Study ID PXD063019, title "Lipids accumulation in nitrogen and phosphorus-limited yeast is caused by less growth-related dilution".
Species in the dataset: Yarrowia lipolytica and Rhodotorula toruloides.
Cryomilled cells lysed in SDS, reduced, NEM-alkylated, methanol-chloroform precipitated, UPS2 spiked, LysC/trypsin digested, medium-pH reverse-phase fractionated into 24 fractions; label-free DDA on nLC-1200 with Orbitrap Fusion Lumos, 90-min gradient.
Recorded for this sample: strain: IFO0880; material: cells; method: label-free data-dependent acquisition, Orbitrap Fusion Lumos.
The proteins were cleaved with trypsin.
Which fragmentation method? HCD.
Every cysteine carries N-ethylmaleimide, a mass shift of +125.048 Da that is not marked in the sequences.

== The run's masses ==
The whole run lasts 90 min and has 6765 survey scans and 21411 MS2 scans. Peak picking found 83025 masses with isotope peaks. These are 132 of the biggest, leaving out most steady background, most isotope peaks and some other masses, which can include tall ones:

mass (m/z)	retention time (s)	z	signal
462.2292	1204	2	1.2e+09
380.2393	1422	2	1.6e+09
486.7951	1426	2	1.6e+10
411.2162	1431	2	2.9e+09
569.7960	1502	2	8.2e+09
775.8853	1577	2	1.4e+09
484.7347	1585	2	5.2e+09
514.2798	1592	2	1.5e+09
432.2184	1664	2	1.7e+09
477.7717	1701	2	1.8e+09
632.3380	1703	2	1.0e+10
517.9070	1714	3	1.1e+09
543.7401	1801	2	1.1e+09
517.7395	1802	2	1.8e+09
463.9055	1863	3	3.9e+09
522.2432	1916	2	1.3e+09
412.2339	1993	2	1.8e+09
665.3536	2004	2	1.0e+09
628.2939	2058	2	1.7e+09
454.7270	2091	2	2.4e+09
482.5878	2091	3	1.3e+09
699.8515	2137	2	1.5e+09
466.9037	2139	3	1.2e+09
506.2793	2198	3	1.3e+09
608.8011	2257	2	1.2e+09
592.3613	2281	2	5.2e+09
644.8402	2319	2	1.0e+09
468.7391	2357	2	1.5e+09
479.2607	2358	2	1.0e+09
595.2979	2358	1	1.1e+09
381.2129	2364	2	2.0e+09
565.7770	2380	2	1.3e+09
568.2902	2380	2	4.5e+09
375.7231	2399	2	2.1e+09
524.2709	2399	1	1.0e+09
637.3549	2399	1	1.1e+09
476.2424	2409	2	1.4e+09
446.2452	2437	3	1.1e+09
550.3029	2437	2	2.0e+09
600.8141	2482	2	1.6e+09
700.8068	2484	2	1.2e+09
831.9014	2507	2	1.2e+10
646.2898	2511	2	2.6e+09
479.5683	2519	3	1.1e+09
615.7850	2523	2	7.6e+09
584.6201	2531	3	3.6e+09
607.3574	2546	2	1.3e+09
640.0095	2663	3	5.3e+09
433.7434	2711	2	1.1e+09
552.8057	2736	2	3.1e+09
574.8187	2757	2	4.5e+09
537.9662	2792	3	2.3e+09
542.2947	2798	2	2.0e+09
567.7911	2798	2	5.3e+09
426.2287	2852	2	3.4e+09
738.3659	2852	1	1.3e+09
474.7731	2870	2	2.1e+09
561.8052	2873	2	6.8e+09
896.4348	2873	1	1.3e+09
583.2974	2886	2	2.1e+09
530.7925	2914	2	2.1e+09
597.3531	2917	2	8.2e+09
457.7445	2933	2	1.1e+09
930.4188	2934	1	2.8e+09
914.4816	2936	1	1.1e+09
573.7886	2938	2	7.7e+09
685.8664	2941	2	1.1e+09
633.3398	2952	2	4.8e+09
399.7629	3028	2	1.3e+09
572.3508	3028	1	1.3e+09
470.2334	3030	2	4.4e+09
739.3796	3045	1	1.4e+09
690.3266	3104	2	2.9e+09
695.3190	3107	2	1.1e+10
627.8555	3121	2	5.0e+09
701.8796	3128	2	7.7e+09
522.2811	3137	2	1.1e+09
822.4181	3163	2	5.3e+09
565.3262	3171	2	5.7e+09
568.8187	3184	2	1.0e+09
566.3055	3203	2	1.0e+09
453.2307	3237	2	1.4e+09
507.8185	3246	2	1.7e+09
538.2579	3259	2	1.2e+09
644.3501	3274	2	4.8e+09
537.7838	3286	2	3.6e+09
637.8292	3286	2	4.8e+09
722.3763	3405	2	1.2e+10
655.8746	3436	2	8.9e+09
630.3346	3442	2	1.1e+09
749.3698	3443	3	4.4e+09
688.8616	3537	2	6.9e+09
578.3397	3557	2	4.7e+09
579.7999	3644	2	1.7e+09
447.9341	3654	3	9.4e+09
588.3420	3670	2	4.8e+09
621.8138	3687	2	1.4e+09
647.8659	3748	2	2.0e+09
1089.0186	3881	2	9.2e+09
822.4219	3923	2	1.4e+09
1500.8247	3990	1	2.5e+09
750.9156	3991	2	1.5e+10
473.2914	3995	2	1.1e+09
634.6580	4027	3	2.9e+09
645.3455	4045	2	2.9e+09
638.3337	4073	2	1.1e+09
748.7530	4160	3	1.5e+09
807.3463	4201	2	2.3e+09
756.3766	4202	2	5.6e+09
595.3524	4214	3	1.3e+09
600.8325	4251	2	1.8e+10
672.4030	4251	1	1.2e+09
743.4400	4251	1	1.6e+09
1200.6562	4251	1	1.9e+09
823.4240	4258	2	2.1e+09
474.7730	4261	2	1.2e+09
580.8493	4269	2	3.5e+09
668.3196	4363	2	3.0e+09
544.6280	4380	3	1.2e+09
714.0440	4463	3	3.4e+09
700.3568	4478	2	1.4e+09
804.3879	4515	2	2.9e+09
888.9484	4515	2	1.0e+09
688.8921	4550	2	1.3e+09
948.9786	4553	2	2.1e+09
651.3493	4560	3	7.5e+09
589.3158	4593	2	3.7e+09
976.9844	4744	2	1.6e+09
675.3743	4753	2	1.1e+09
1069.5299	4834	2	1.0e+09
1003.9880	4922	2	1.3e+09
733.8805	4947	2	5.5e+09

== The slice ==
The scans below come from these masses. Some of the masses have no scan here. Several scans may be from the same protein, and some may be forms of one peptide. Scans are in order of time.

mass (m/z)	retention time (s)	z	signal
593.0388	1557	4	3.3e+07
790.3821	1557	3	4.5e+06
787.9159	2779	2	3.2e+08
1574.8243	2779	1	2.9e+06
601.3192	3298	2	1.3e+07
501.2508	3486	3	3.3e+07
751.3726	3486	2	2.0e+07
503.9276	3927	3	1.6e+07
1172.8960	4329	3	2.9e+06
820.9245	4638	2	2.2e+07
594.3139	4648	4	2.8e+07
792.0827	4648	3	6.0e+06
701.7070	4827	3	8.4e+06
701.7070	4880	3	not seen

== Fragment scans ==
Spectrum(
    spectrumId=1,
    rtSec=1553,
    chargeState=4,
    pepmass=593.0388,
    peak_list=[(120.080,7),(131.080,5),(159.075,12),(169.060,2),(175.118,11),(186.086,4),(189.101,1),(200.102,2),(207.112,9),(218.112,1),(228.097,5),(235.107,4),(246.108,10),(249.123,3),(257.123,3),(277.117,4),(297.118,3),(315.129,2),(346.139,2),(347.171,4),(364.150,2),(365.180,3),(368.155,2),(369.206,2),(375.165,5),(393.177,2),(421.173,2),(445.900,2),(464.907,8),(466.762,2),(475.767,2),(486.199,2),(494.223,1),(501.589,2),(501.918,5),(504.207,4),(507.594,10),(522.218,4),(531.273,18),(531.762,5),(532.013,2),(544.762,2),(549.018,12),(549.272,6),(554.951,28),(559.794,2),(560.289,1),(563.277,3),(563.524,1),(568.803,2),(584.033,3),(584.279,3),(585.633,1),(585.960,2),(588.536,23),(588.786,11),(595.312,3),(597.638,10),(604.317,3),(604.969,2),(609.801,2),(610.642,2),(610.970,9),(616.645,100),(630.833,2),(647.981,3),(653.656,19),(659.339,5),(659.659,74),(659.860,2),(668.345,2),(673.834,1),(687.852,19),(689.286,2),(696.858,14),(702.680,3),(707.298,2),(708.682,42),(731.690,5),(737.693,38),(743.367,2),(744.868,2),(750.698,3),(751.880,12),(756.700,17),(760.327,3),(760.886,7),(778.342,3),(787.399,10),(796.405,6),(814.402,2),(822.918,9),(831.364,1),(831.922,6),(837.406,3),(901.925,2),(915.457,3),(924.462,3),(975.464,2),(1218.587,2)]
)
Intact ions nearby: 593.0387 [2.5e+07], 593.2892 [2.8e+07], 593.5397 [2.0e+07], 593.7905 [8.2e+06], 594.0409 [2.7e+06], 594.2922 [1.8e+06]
Marked peaks: 175.118 = y1 +R; 369.206 = y6^2; 475.767 = y8^2 +GR; 568.803 = y10^2 +GE; 604.317 = y11^2 +A; 668.345 = y13^2 +GA; 445.900 = y13^3; 696.858 = y14^2 +G; 464.907 = y14^3; 760.886 = y15^2 +Q; 507.594 = y15^3; 796.405 = y16^2 +A; 531.273 = y16^3; 831.922 = y17^2 +A; 554.951 = y17^3; 597.638 = y18^3 +Q; 924.462 = y19^2 +G; 616.645 = y19^3; 659.659 = y20^3 +E; 708.682 = y21^3 +F; 531.762 = y21^4; 737.693 = y22^3 +S; 756.700 = y23^3 +G; 159.075 = b2 +TG; 246.108 = b3 +S; 393.177 = b4 +F; 522.218 = b5 +E; 707.298 = b7 +GQ; 778.342 = b8 +A; 466.762 = y8-18^2; 559.794 = y10-18^2; 560.289 = y10-17^2; 595.312 = y11-18^2; 630.833 = y12-18^2; 659.339 = y13-18^2; 687.852 = y14-18^2; 751.880 = y15-18^2; 787.399 = y16-18^2; 822.918 = y17-18^2; 915.457 = y19-18^2; 228.097 = b3-18; 375.165 = b4-18; 504.207 = b5-18; 689.286 = b7-18; 760.327 = b8-18; 831.364 = b9-18; 131.080 = a2; 218.112 = a3; 365.180 = a4; 494.223 = a5; 588.536 = prec-18^4; 588.786 = prec-17^4; 186.086 = int(GQ); 200.102 = int(QA); 207.112 = int(SF-28); 235.107 = int(SF); 249.123 = int(FE-28); 257.123 = int(GQA); 277.117 = int(FE); 297.118 = int(EGQ-18); 315.129 = int(EGQ); 346.139 = int(SFE-18); 364.150 = int(SFE); 421.173 = int(GSFE); 120.080 = immonium F; 532.013 = y21^4 iso1
Candidate peptides:
- TGSFEGQAAQGGAAGEGRPPRPDR (prob. 0.99)

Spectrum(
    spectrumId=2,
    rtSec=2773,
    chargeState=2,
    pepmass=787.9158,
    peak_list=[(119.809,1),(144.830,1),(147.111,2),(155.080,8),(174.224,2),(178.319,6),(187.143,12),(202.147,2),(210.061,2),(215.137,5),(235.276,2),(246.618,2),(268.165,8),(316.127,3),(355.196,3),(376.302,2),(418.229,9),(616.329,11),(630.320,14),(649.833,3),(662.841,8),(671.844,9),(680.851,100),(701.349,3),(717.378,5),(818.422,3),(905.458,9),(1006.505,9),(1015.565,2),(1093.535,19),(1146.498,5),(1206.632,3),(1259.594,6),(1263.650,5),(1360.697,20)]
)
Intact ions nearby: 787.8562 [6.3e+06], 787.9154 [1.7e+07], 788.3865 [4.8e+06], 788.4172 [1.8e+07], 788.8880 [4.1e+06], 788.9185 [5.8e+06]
Marked peaks: 147.111 = y1 +K; 418.229 = y4 +PSS; 616.329 = y6 +PT; 717.378 = y7 +T; 818.422 = y8 +T; 905.458 = y9 +S; 1006.505 = y10 +T; 1093.535 = y11 +S; 1206.632 = y12 +L; 1263.650 = y13 +G; 1360.697 = y14 +P; 680.851 = y14^2; 215.137 = b2 +TI; 671.844 = y14-18^2; 187.143 = a2; 155.080 = int(PG); 268.165 = int(IPG); 355.196 = int(PGLS)
Candidate peptides:
- TIPGLSTSTTPTPSSK (prob. 0.99)

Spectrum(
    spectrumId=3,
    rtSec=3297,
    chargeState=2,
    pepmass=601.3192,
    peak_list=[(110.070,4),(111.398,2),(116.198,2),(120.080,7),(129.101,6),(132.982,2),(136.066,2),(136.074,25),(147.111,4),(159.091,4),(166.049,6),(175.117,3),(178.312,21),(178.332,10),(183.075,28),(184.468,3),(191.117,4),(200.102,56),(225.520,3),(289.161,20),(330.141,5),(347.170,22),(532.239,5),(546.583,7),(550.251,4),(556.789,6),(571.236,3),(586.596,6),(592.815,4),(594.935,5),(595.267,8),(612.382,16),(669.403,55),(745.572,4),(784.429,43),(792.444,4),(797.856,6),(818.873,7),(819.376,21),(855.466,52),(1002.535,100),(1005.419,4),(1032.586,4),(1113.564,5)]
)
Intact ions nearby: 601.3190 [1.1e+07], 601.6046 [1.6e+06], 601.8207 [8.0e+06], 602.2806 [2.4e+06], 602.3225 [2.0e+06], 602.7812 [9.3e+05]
Marked peaks: 175.117 = y1 +R; 289.161 = y3 +GG; 612.382 = y6 +PLL; 669.403 = y7 +G; 784.429 = y8 +D; 855.466 = y9 +A; 1002.535 = y10 +F; 200.102 = b2 +AQ; 347.170 = b3 +F; 1113.564 = y11-17; 556.789 = y11-18^2; 183.075 = b2-17; 330.141 = b3-17; 120.080 = immonium F
Candidate peptides:
- AQFADGPLLGGR (prob. 0.99)

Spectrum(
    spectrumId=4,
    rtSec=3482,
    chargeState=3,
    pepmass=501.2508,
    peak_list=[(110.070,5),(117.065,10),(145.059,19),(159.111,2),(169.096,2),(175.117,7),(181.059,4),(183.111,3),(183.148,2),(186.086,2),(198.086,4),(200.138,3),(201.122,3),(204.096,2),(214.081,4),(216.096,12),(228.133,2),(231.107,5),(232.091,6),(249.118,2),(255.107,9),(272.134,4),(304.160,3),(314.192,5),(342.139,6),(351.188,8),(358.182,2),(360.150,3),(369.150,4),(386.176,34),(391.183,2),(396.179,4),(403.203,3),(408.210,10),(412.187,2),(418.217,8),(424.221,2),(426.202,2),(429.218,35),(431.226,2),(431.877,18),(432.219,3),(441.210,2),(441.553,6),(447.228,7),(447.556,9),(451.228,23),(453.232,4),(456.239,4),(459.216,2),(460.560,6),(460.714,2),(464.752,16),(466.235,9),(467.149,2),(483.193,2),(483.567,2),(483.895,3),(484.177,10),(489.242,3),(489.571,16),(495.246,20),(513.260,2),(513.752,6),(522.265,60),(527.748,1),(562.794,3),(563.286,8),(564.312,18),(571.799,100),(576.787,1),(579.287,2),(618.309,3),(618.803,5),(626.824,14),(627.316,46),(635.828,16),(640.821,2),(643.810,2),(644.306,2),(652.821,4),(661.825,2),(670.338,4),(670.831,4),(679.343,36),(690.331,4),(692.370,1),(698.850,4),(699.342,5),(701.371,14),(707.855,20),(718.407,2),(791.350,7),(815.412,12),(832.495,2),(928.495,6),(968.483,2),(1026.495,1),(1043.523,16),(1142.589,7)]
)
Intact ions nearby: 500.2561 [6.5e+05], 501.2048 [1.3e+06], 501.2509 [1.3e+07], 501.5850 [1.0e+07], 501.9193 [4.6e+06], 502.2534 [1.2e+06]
Marked peaks: 175.117 = y1 +R; 304.160 = y2 +E; 451.228 = y3 +F; 564.312 = y4 +I; 701.371 = y5 +H; 351.188 = y5^2; 815.412 = y6 +N; 408.210 = y6^2; 928.495 = y7 +L; 464.752 = y7^2; 1043.523 = y8 +D; 522.265 = y8^2; 1142.589 = y9 +V; 571.799 = y9^2; 635.828 = y10^2 +Q; 424.221 = y10^3; 679.343 = y11^2 +S; 453.232 = y11^3; 707.855 = y12^2 +G; 145.059 = b2 +SG; 232.091 = b3 +S; 360.150 = b4 +Q; 459.216 = b5 +V; 456.239 = y7-17^2; 1026.495 = y8-17; 513.260 = y8-18^2; 513.752 = y8-17^2; 562.794 = y9-18^2; 563.286 = y9-17^2; 626.824 = y10-18^2; 627.316 = y10-17^2; 670.338 = y11-18^2; 670.831 = y11-17^2; 698.850 = y12-18^2; 699.342 = y12-17^2; 214.081 = b3-18; 342.139 = b4-18; 441.210 = b5-18; 460.714 = b9-18^2; 117.065 = a2; 204.096 = a3; 431.226 = a5; 495.246 = prec-18^3; 198.086 = int(SQ-18); 200.138 = int(QV-28); 216.096 = int(SQ); 228.133 = int(QV); 110.070 = immonium H
Candidate peptides:
- SGSQVDLNHIFER (prob. 0.99)

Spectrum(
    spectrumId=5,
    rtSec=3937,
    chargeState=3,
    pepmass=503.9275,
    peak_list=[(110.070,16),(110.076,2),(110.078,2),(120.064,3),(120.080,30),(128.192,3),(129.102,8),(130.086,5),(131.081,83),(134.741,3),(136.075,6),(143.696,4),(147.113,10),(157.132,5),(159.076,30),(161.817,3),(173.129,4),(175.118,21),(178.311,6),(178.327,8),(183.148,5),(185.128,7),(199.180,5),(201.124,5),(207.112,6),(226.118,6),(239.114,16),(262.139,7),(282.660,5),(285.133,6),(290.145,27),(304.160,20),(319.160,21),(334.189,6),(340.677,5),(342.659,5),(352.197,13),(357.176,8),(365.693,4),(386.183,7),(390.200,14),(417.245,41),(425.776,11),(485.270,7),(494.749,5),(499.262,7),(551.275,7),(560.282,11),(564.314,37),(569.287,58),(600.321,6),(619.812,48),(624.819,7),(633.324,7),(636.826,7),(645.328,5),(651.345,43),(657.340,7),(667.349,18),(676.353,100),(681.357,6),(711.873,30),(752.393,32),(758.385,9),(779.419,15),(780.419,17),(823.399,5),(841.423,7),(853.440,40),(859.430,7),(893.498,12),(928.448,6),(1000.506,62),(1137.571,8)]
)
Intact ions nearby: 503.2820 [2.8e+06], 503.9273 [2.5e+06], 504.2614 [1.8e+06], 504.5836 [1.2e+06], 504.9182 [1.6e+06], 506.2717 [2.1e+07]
Marked peaks: 175.118 = y1 +R; 304.160 = y2 +E; 417.245 = y3 +L; 564.314 = y4 +F; 282.660 = y4^2; 651.345 = y5 +S; 752.393 = y6 +T; 853.440 = y7 +T; 1000.506 = y8 +F; 1137.571 = y9 +H; 569.287 = y9^2; 619.812 = y10^2 +T; 676.353 = y11^2 +L; 711.873 = y12^2 +A; 159.076 = b2 +SA; 657.340 = b6; 758.385 = b7 +T; 859.430 = b8 +T; 560.282 = y9-18^2; 667.349 = y11-18^2; 841.423 = b8-18; 928.448 = b9-18; 131.081 = a2; 157.132 = int(AL-28); 185.128 = int(AL); 239.114 = int(TH); 285.133 = int(HF); 334.189 = int(LTH-18); 352.197 = int(LTH); 386.183 = int(THF); 390.200 = int(FLE); 499.262 = int(LTHF); 110.070 = immonium H; 120.080 = immonium F
Candidate peptides:
- SALTHFTTSFLER (prob. 0.99)

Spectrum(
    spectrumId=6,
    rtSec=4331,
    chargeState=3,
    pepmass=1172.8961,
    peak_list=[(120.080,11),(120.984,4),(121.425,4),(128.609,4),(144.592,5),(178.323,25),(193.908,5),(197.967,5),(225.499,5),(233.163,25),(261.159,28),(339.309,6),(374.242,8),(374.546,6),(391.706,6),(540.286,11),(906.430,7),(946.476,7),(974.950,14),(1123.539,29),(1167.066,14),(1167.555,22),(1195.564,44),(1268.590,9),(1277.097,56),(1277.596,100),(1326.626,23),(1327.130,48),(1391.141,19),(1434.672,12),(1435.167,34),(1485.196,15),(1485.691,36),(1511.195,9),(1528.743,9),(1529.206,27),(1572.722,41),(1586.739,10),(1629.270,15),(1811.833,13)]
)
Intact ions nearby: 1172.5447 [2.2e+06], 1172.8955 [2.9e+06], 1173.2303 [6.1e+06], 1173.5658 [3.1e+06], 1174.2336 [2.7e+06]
Marked peaks: 540.286 = y5; 1586.739 = y14; 1811.833 = y16 +PQ; 906.430 = y16^2; 974.950 = y17^2 +H; 1123.539 = y20^2 +PTV; 1167.066 = y21^2 +S; 1195.564 = y22^2 +G; 1277.097 = y23^2 +Y; 1326.626 = y24^2 +V; 1391.141 = y25^2 +E; 1434.672 = y26^2 +S; 1485.196 = y27^2 +T; 261.159 = b2 +FL; 374.242 = b3 +L; 1268.590 = y23-17^2; 946.476 = b9-18; 1528.743 = b28-18^2; 1529.206 = b28-17^2; 233.163 = a2; 120.080 = immonium F; 1277.596 = y23^2 iso1; 1327.130 = y24^2 iso1; 1435.167 = y26^2 iso1; 1485.691 = y27^2 iso1
Candidate peptides:
- FLLSSTSEVYGSPTVHPQPESYWGNVNPNGPR (prob. 0.90)

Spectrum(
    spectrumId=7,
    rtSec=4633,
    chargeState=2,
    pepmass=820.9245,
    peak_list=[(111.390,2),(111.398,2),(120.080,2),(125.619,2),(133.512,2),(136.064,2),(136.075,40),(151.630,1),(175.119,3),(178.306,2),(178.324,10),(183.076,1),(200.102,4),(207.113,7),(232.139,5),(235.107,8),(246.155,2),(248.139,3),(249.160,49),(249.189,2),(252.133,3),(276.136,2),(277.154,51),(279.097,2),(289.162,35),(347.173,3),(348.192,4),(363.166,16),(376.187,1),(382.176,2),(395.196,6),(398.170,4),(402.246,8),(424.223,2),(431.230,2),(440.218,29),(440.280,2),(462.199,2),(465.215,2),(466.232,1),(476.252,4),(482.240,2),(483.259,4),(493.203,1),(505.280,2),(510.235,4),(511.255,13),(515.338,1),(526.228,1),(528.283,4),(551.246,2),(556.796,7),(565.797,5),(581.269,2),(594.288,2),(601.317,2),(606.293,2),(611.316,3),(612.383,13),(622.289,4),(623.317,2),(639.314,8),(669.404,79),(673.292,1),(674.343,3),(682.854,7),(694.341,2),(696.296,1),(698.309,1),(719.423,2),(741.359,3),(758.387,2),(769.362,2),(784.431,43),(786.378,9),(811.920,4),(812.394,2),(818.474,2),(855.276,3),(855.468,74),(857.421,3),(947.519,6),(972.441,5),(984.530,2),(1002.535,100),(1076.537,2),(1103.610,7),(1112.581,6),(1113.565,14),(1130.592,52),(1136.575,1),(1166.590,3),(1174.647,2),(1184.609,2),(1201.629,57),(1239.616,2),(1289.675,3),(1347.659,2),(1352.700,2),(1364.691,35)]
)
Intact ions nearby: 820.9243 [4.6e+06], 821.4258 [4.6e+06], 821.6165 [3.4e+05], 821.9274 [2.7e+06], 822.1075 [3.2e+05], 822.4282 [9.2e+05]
Compared with scan 3, this peptide measures about 439.21 Da heavier. Shared peaks include scan 3's y1, y3, y6, y7, y8, y9 and y10. Shifted by that mass: scan 3's b2 to 639.314 (b5 here), b3 to 786.378 (b6 here).
Marked peaks: 175.119 = y1 +R; 232.139 = y2 +G; 289.162 = y3 +G; 402.246 = y4 +L; 612.383 = y6 +PL; 669.404 = y7 +G; 784.431 = y8 +D; 855.468 = y9 +A; 1002.535 = y10 +F; 1130.592 = y11 +Q; 565.797 = y11^2; 1201.629 = y12 +A; 601.317 = y12^2; 1364.691 = y13 +Y; 682.854 = y13^2; 277.154 = b2 +YL; 440.218 = b3 +Y; 511.255 = b4 +A; 639.314 = b5 +Q; 786.378 = b6 +F; 857.421 = b7 +A; 972.441 = b8 +D; 1239.616 = b11 +GPL; 1352.700 = b12 +L; 984.530 = y10-18; 1112.581 = y11-18; 1113.565 = y11-17; 556.796 = y11-18^2; 1184.609 = y12-17; 1347.659 = y13-17; 674.343 = y13-17^2; 622.289 = b5-17; 769.362 = b6-17; 249.160 = a2; 483.259 = a4; 611.316 = a5; 758.387 = a6; 811.920 = prec-18^2; 200.102 = int(AQ); 207.113 = int(YA-28); 235.107 = int(YA); 248.139 = int(QF-28); 276.136 = int(QF); 347.173 = int(AQF); 348.192 = int(LYA); 363.166 = int(YAQ); 462.199 = int(QFAD); 476.252 = int(LYAQ); 510.235 = int(YAQF); 120.080 = immonium F; 136.075 = immonium Y
Candidate peptides:
- YLYAQFADGPLLGGR (prob. 0.99)

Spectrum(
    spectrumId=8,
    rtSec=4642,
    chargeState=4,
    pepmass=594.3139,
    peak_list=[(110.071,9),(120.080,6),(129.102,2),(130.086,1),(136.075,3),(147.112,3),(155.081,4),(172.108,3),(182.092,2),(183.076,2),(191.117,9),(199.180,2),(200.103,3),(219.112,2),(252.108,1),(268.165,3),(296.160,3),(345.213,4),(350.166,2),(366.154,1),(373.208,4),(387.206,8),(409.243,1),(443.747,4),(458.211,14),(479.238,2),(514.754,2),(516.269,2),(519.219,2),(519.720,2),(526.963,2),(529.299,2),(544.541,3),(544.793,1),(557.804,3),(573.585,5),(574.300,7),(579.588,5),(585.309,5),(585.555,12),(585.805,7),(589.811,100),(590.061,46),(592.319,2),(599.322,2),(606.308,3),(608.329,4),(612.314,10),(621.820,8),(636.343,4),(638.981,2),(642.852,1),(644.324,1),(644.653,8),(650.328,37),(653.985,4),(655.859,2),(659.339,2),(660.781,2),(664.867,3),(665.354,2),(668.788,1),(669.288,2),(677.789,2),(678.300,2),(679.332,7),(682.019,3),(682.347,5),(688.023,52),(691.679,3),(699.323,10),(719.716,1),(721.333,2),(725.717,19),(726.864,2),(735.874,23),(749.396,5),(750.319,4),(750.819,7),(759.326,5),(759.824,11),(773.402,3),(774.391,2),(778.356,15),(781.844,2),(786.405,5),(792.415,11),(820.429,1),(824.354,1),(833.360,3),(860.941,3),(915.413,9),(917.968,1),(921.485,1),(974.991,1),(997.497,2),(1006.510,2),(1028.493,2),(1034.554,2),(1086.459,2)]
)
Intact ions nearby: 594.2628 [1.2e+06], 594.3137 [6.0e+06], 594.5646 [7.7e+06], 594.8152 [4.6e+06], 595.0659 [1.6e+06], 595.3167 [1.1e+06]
Marked peaks: 147.112 = y1 +K; 345.213 = y3 +PT; 606.308 = y6 +SSS; 721.333 = y7 +D; 778.356 = y8 +G; 915.413 = y9 +H; 458.211 = y9^2; 1028.493 = y10 +L; 514.754 = y10^2; 621.820 = y12^2 +TL; 679.332 = y13^2 +D; 735.874 = y14^2 +L; 792.415 = y15^2 +I; 860.941 = y16^2 +H; 574.300 = y16^3; 917.968 = y17^2 +N; 612.314 = y17^3; 974.991 = y18^2 +N; 650.328 = y18^3; 688.023 = y19^3 +L; 516.269 = y19^4; 725.717 = y20^3 +I; 544.541 = y20^4; 749.396 = y21^3 +A; 200.103 = b2 +QA; 129.102 = y1-18; 130.086 = y1-17; 726.864 = y14-18^2; 182.092 = b2-18; 183.076 = b2-17; 296.160 = b3-17; 409.243 = b4-17; 636.343 = b6-18; 773.402 = b7-18; 774.391 = b7-17; 387.206 = b7-18^2; 443.747 = b8-18^2; 557.804 = b10-18^2; 608.329 = b11-18^2; 664.867 = b12-18^2; 1006.510 = b19-18^2; 172.108 = a2; 589.811 = prec-18^4; 590.061 = prec-17^4; 252.108 = int(NH); 366.154 = int(NNH); 479.238 = int(LNNH); 110.071 = immonium H; 544.793 = y20^4 iso1
Candidate peptides:
- QAILNNHILDTLLHGDSSSPTK (prob. 0.99)

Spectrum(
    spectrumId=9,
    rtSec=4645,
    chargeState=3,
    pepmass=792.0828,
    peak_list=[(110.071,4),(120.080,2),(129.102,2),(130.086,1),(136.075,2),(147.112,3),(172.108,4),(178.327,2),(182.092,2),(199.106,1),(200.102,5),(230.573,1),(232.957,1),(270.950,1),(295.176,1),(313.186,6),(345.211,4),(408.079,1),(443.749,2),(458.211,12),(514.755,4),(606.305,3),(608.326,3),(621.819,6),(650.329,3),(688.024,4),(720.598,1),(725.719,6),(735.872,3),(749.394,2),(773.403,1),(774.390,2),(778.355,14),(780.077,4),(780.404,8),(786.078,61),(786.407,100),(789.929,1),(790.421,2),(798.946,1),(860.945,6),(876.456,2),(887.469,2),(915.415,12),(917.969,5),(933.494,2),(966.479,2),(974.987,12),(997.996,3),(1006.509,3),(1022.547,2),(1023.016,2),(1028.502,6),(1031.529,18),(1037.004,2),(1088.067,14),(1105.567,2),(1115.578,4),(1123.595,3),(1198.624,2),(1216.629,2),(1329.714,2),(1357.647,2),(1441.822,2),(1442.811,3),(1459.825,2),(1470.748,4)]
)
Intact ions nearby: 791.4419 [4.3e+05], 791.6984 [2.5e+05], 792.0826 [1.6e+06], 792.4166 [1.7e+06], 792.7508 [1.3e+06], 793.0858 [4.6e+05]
Same neutral mass as scan 8, in a different charge state and at about the same time. The peaks in common include that scan's y12^2, y14^2, y16^2, y17^2, y18^2, y19^3, y20^3 and y21^3.
Marked peaks: 147.112 = y1 +K; 345.211 = y3 +PT; 606.305 = y6 +SSS; 778.355 = y8 +GD; 915.415 = y9 +H; 458.211 = y9^2; 1028.502 = y10 +L; 514.755 = y10^2; 621.819 = y12^2 +TL; 1357.647 = y13 +D; 1470.748 = y14 +L; 735.872 = y14^2; 860.945 = y16^2 +HI; 917.969 = y17^2 +N; 974.987 = y18^2 +N; 1031.529 = y19^2 +L; 688.024 = y19^3; 1088.067 = y20^2 +I; 725.719 = y20^3; 1123.595 = y21^2 +A; 749.394 = y21^3; 200.102 = b2 +QA; 313.186 = b3 +I; 1459.825 = b13; 798.946 = b14^2 +H; 129.102 = y1-18; 130.086 = y1-17; 966.479 = y18-17^2; 1023.016 = y19-17^2; 182.092 = b2-18; 295.176 = b3-18; 773.403 = b7-18; 774.390 = b7-17; 887.469 = b8-17; 443.749 = b8-18^2; 1115.578 = b10-17; 1216.629 = b11-17; 608.326 = b11-18^2; 1329.714 = b12-17; 1441.822 = b13-18; 1442.811 = b13-17; 789.929 = b14-18^2; 790.421 = b14-17^2; 876.456 = b16-17^2; 1006.509 = b19-18^2; 1105.567 = b21-18^2; 172.108 = a2; 786.078 = prec-18^3; 786.407 = prec-17^3; 199.106 = int(PT); 110.071 = immonium H
Candidate peptides:
- QAILNNHILDTLLHGDSSSPTK (prob. 0.99)

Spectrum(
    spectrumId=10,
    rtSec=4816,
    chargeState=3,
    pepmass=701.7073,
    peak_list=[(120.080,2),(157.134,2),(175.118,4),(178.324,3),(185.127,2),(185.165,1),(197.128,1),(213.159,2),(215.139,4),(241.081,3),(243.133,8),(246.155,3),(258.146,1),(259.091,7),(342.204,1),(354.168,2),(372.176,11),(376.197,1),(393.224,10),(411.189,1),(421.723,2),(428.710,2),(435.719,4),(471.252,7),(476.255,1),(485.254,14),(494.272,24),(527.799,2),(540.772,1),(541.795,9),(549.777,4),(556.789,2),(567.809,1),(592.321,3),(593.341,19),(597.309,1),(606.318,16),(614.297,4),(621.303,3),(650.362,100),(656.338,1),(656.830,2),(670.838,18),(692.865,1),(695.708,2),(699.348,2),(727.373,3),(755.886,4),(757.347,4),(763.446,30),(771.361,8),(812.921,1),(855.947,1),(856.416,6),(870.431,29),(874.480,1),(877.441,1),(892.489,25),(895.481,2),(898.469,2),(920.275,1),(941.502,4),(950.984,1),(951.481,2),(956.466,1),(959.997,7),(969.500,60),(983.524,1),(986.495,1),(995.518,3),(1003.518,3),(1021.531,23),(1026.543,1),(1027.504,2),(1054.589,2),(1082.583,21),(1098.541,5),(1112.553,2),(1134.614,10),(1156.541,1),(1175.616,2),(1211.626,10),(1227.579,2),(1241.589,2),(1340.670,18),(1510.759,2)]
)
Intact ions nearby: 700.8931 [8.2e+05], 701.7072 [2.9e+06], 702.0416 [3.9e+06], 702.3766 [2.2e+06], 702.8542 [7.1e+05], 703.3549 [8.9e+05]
Marked peaks: 175.118 = y1 +R; 246.155 = y2 +A; 393.224 = y3 +F; 494.272 = y4 +T; 593.341 = y5 +V; 650.362 = y6 +G; 763.446 = y7 +L; 892.489 = y8 +E; 1021.531 = y9 +E; 1134.614 = y10 +L; 567.809 = y10^2; 895.481 = y16^2; 959.997 = y17^2 +E; 995.518 = y18^2 +A; 185.127 = b2 +IA; 771.361 = b7; 870.431 = b8 +V; 435.719 = b8^2; 969.500 = b9 +V; 485.254 = b9^2; 1082.583 = b10 +L; 541.795 = b10^2; 1211.626 = b11 +E; 606.318 = b11^2; 1340.670 = b12 +E; 670.838 = b12^2; 727.373 = b13^2 +L; 755.886 = b14^2 +G; 855.947 = b16^2 +VT; 376.197 = y3-17; 874.480 = y8-18; 1003.518 = y9-18; 950.984 = y17-18^2; 951.481 = b9-18; 597.309 = b11-18^2; 157.134 = a2; 941.502 = a9; 1054.589 = a10; 695.708 = prec-18^3; 185.165 = int(VL-28); 213.159 = int(VL); 215.139 = int(LE-28); 241.081 = int(EE-18); 243.133 = int(LE); 258.146 = int(GVT); 259.091 = int(EE); 342.204 = int(VLE); 354.168 = int(LEE-18); 372.176 = int(LEE); 120.080 = immonium F
Candidate peptides:
- IAEGRDEVVLEELGVTFAR (prob. 0.99)

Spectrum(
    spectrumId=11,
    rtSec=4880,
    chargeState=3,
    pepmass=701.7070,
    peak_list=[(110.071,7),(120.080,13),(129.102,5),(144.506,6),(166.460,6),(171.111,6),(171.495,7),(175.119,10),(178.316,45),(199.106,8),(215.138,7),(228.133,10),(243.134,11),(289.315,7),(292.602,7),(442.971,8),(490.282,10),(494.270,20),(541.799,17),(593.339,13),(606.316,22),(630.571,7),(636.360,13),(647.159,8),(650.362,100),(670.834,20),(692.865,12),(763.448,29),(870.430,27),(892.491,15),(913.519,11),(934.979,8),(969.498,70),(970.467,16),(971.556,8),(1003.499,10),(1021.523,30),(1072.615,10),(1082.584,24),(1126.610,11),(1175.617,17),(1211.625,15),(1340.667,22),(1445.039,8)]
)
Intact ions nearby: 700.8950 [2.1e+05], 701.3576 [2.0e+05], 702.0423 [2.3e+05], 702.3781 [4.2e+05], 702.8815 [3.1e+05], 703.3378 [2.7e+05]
Same precursor as scan 10. Recurring here: that scan's b12^2, y1, y4, y5, y6, y7, y8 and y9.
Marked peaks: 175.119 = y1 +R; 494.270 = y4 +TFA; 593.339 = y5 +V; 650.362 = y6 +G; 763.448 = y7 +L; 892.491 = y8 +E; 1021.523 = y9 +E; 870.430 = b8; 969.498 = b9 +V; 1082.584 = b10 +L; 541.799 = b10^2; 1211.625 = b11 +E; 606.316 = b11^2; 1340.667 = b12 +E; 670.834 = b12^2; 171.111 = int(LG); 215.138 = int(LE-28); 243.134 = int(LE); 120.080 = immonium F
Candidate peptides:
- IAEGRDEVVLEELGVTFAR (prob. 0.98)

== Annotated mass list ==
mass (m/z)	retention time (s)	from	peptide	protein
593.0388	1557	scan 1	TGSFEGQAAQGGAAGEGRPPRPDR	FGENESH: predicted gene_6.413 protein (A0A0K3CGG2)
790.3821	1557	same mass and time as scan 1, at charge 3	TGSFEGQAAQGGAAGEGRPPRPDR	FGENESH: predicted gene_6.413 protein (A0A0K3CGG2)
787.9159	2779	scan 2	TIPGLSTSTTPTPSSK	FGENESH: predicted gene_6.413 protein (A0A0K3CGG2)
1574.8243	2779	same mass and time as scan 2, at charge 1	TIPGLSTSTTPTPSSK	FGENESH: predicted gene_6.413 protein (A0A0K3CGG2)
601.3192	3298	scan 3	AQFADGPLLGGR	FGENESH: predicted gene_6.413 protein (A0A0K3CGG2)
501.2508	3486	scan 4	SGSQVDLNHIFER	FGENESH: predicted gene_6.413 protein (A0A0K3CGG2)
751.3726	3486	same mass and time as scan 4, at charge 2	SGSQVDLNHIFER	FGENESH: predicted gene_6.413 protein (A0A0K3CGG2)
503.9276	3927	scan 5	SALTHFTTSFLER	BY PROTMAP: gi|472585803|gb|EMS23345.1| inosine/uridine-preferring nucleoside hydrolase [Rhodosporidium toruloides NP11] gi|647395803|emb|CDR37513.1| RHTO0S02e15830g1_1 [Rhodosporidium toruloides] (A0A0K3CDE1)
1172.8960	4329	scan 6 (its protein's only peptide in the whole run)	FLLSSTSEVYGSPTVHPQPESYWGNVNPNGPR	UDP-glucuronic acid decarboxylase 1 (A0A0K3CHF6) (rests on one peptide)
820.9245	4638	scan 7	YLYAQFADGPLLGGR	FGENESH: predicted gene_6.413 protein (A0A0K3CGG2)
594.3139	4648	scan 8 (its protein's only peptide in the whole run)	QAILNNHILDTLLHGDSSSPTK	Uncharacterized protein (A0A0K3CT86) (rests on one peptide)
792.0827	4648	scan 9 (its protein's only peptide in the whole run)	QAILNNHILDTLLHGDSSSPTK	Uncharacterized protein (A0A0K3CT86) (rests on one peptide)
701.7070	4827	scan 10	IAEGRDEVVLEELGVTFAR	FGENESH: predicted gene_6.413 protein (A0A0K3CGG2)
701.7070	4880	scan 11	IAEGRDEVVLEELGVTFAR	FGENESH: predicted gene_6.413 protein (A0A0K3CGG2)

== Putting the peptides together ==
- Scans 1, 2, 3, 4, 7, 10 and 11: 6 peptides of FGENESH: predicted gene_6.413 protein (FGENESH: predicted gene_6.413, A0A0K3CGG2). These scans cover residues 178-190, 610-625, 817-831, 841-859 and 1086-1109 of its 1161 residues.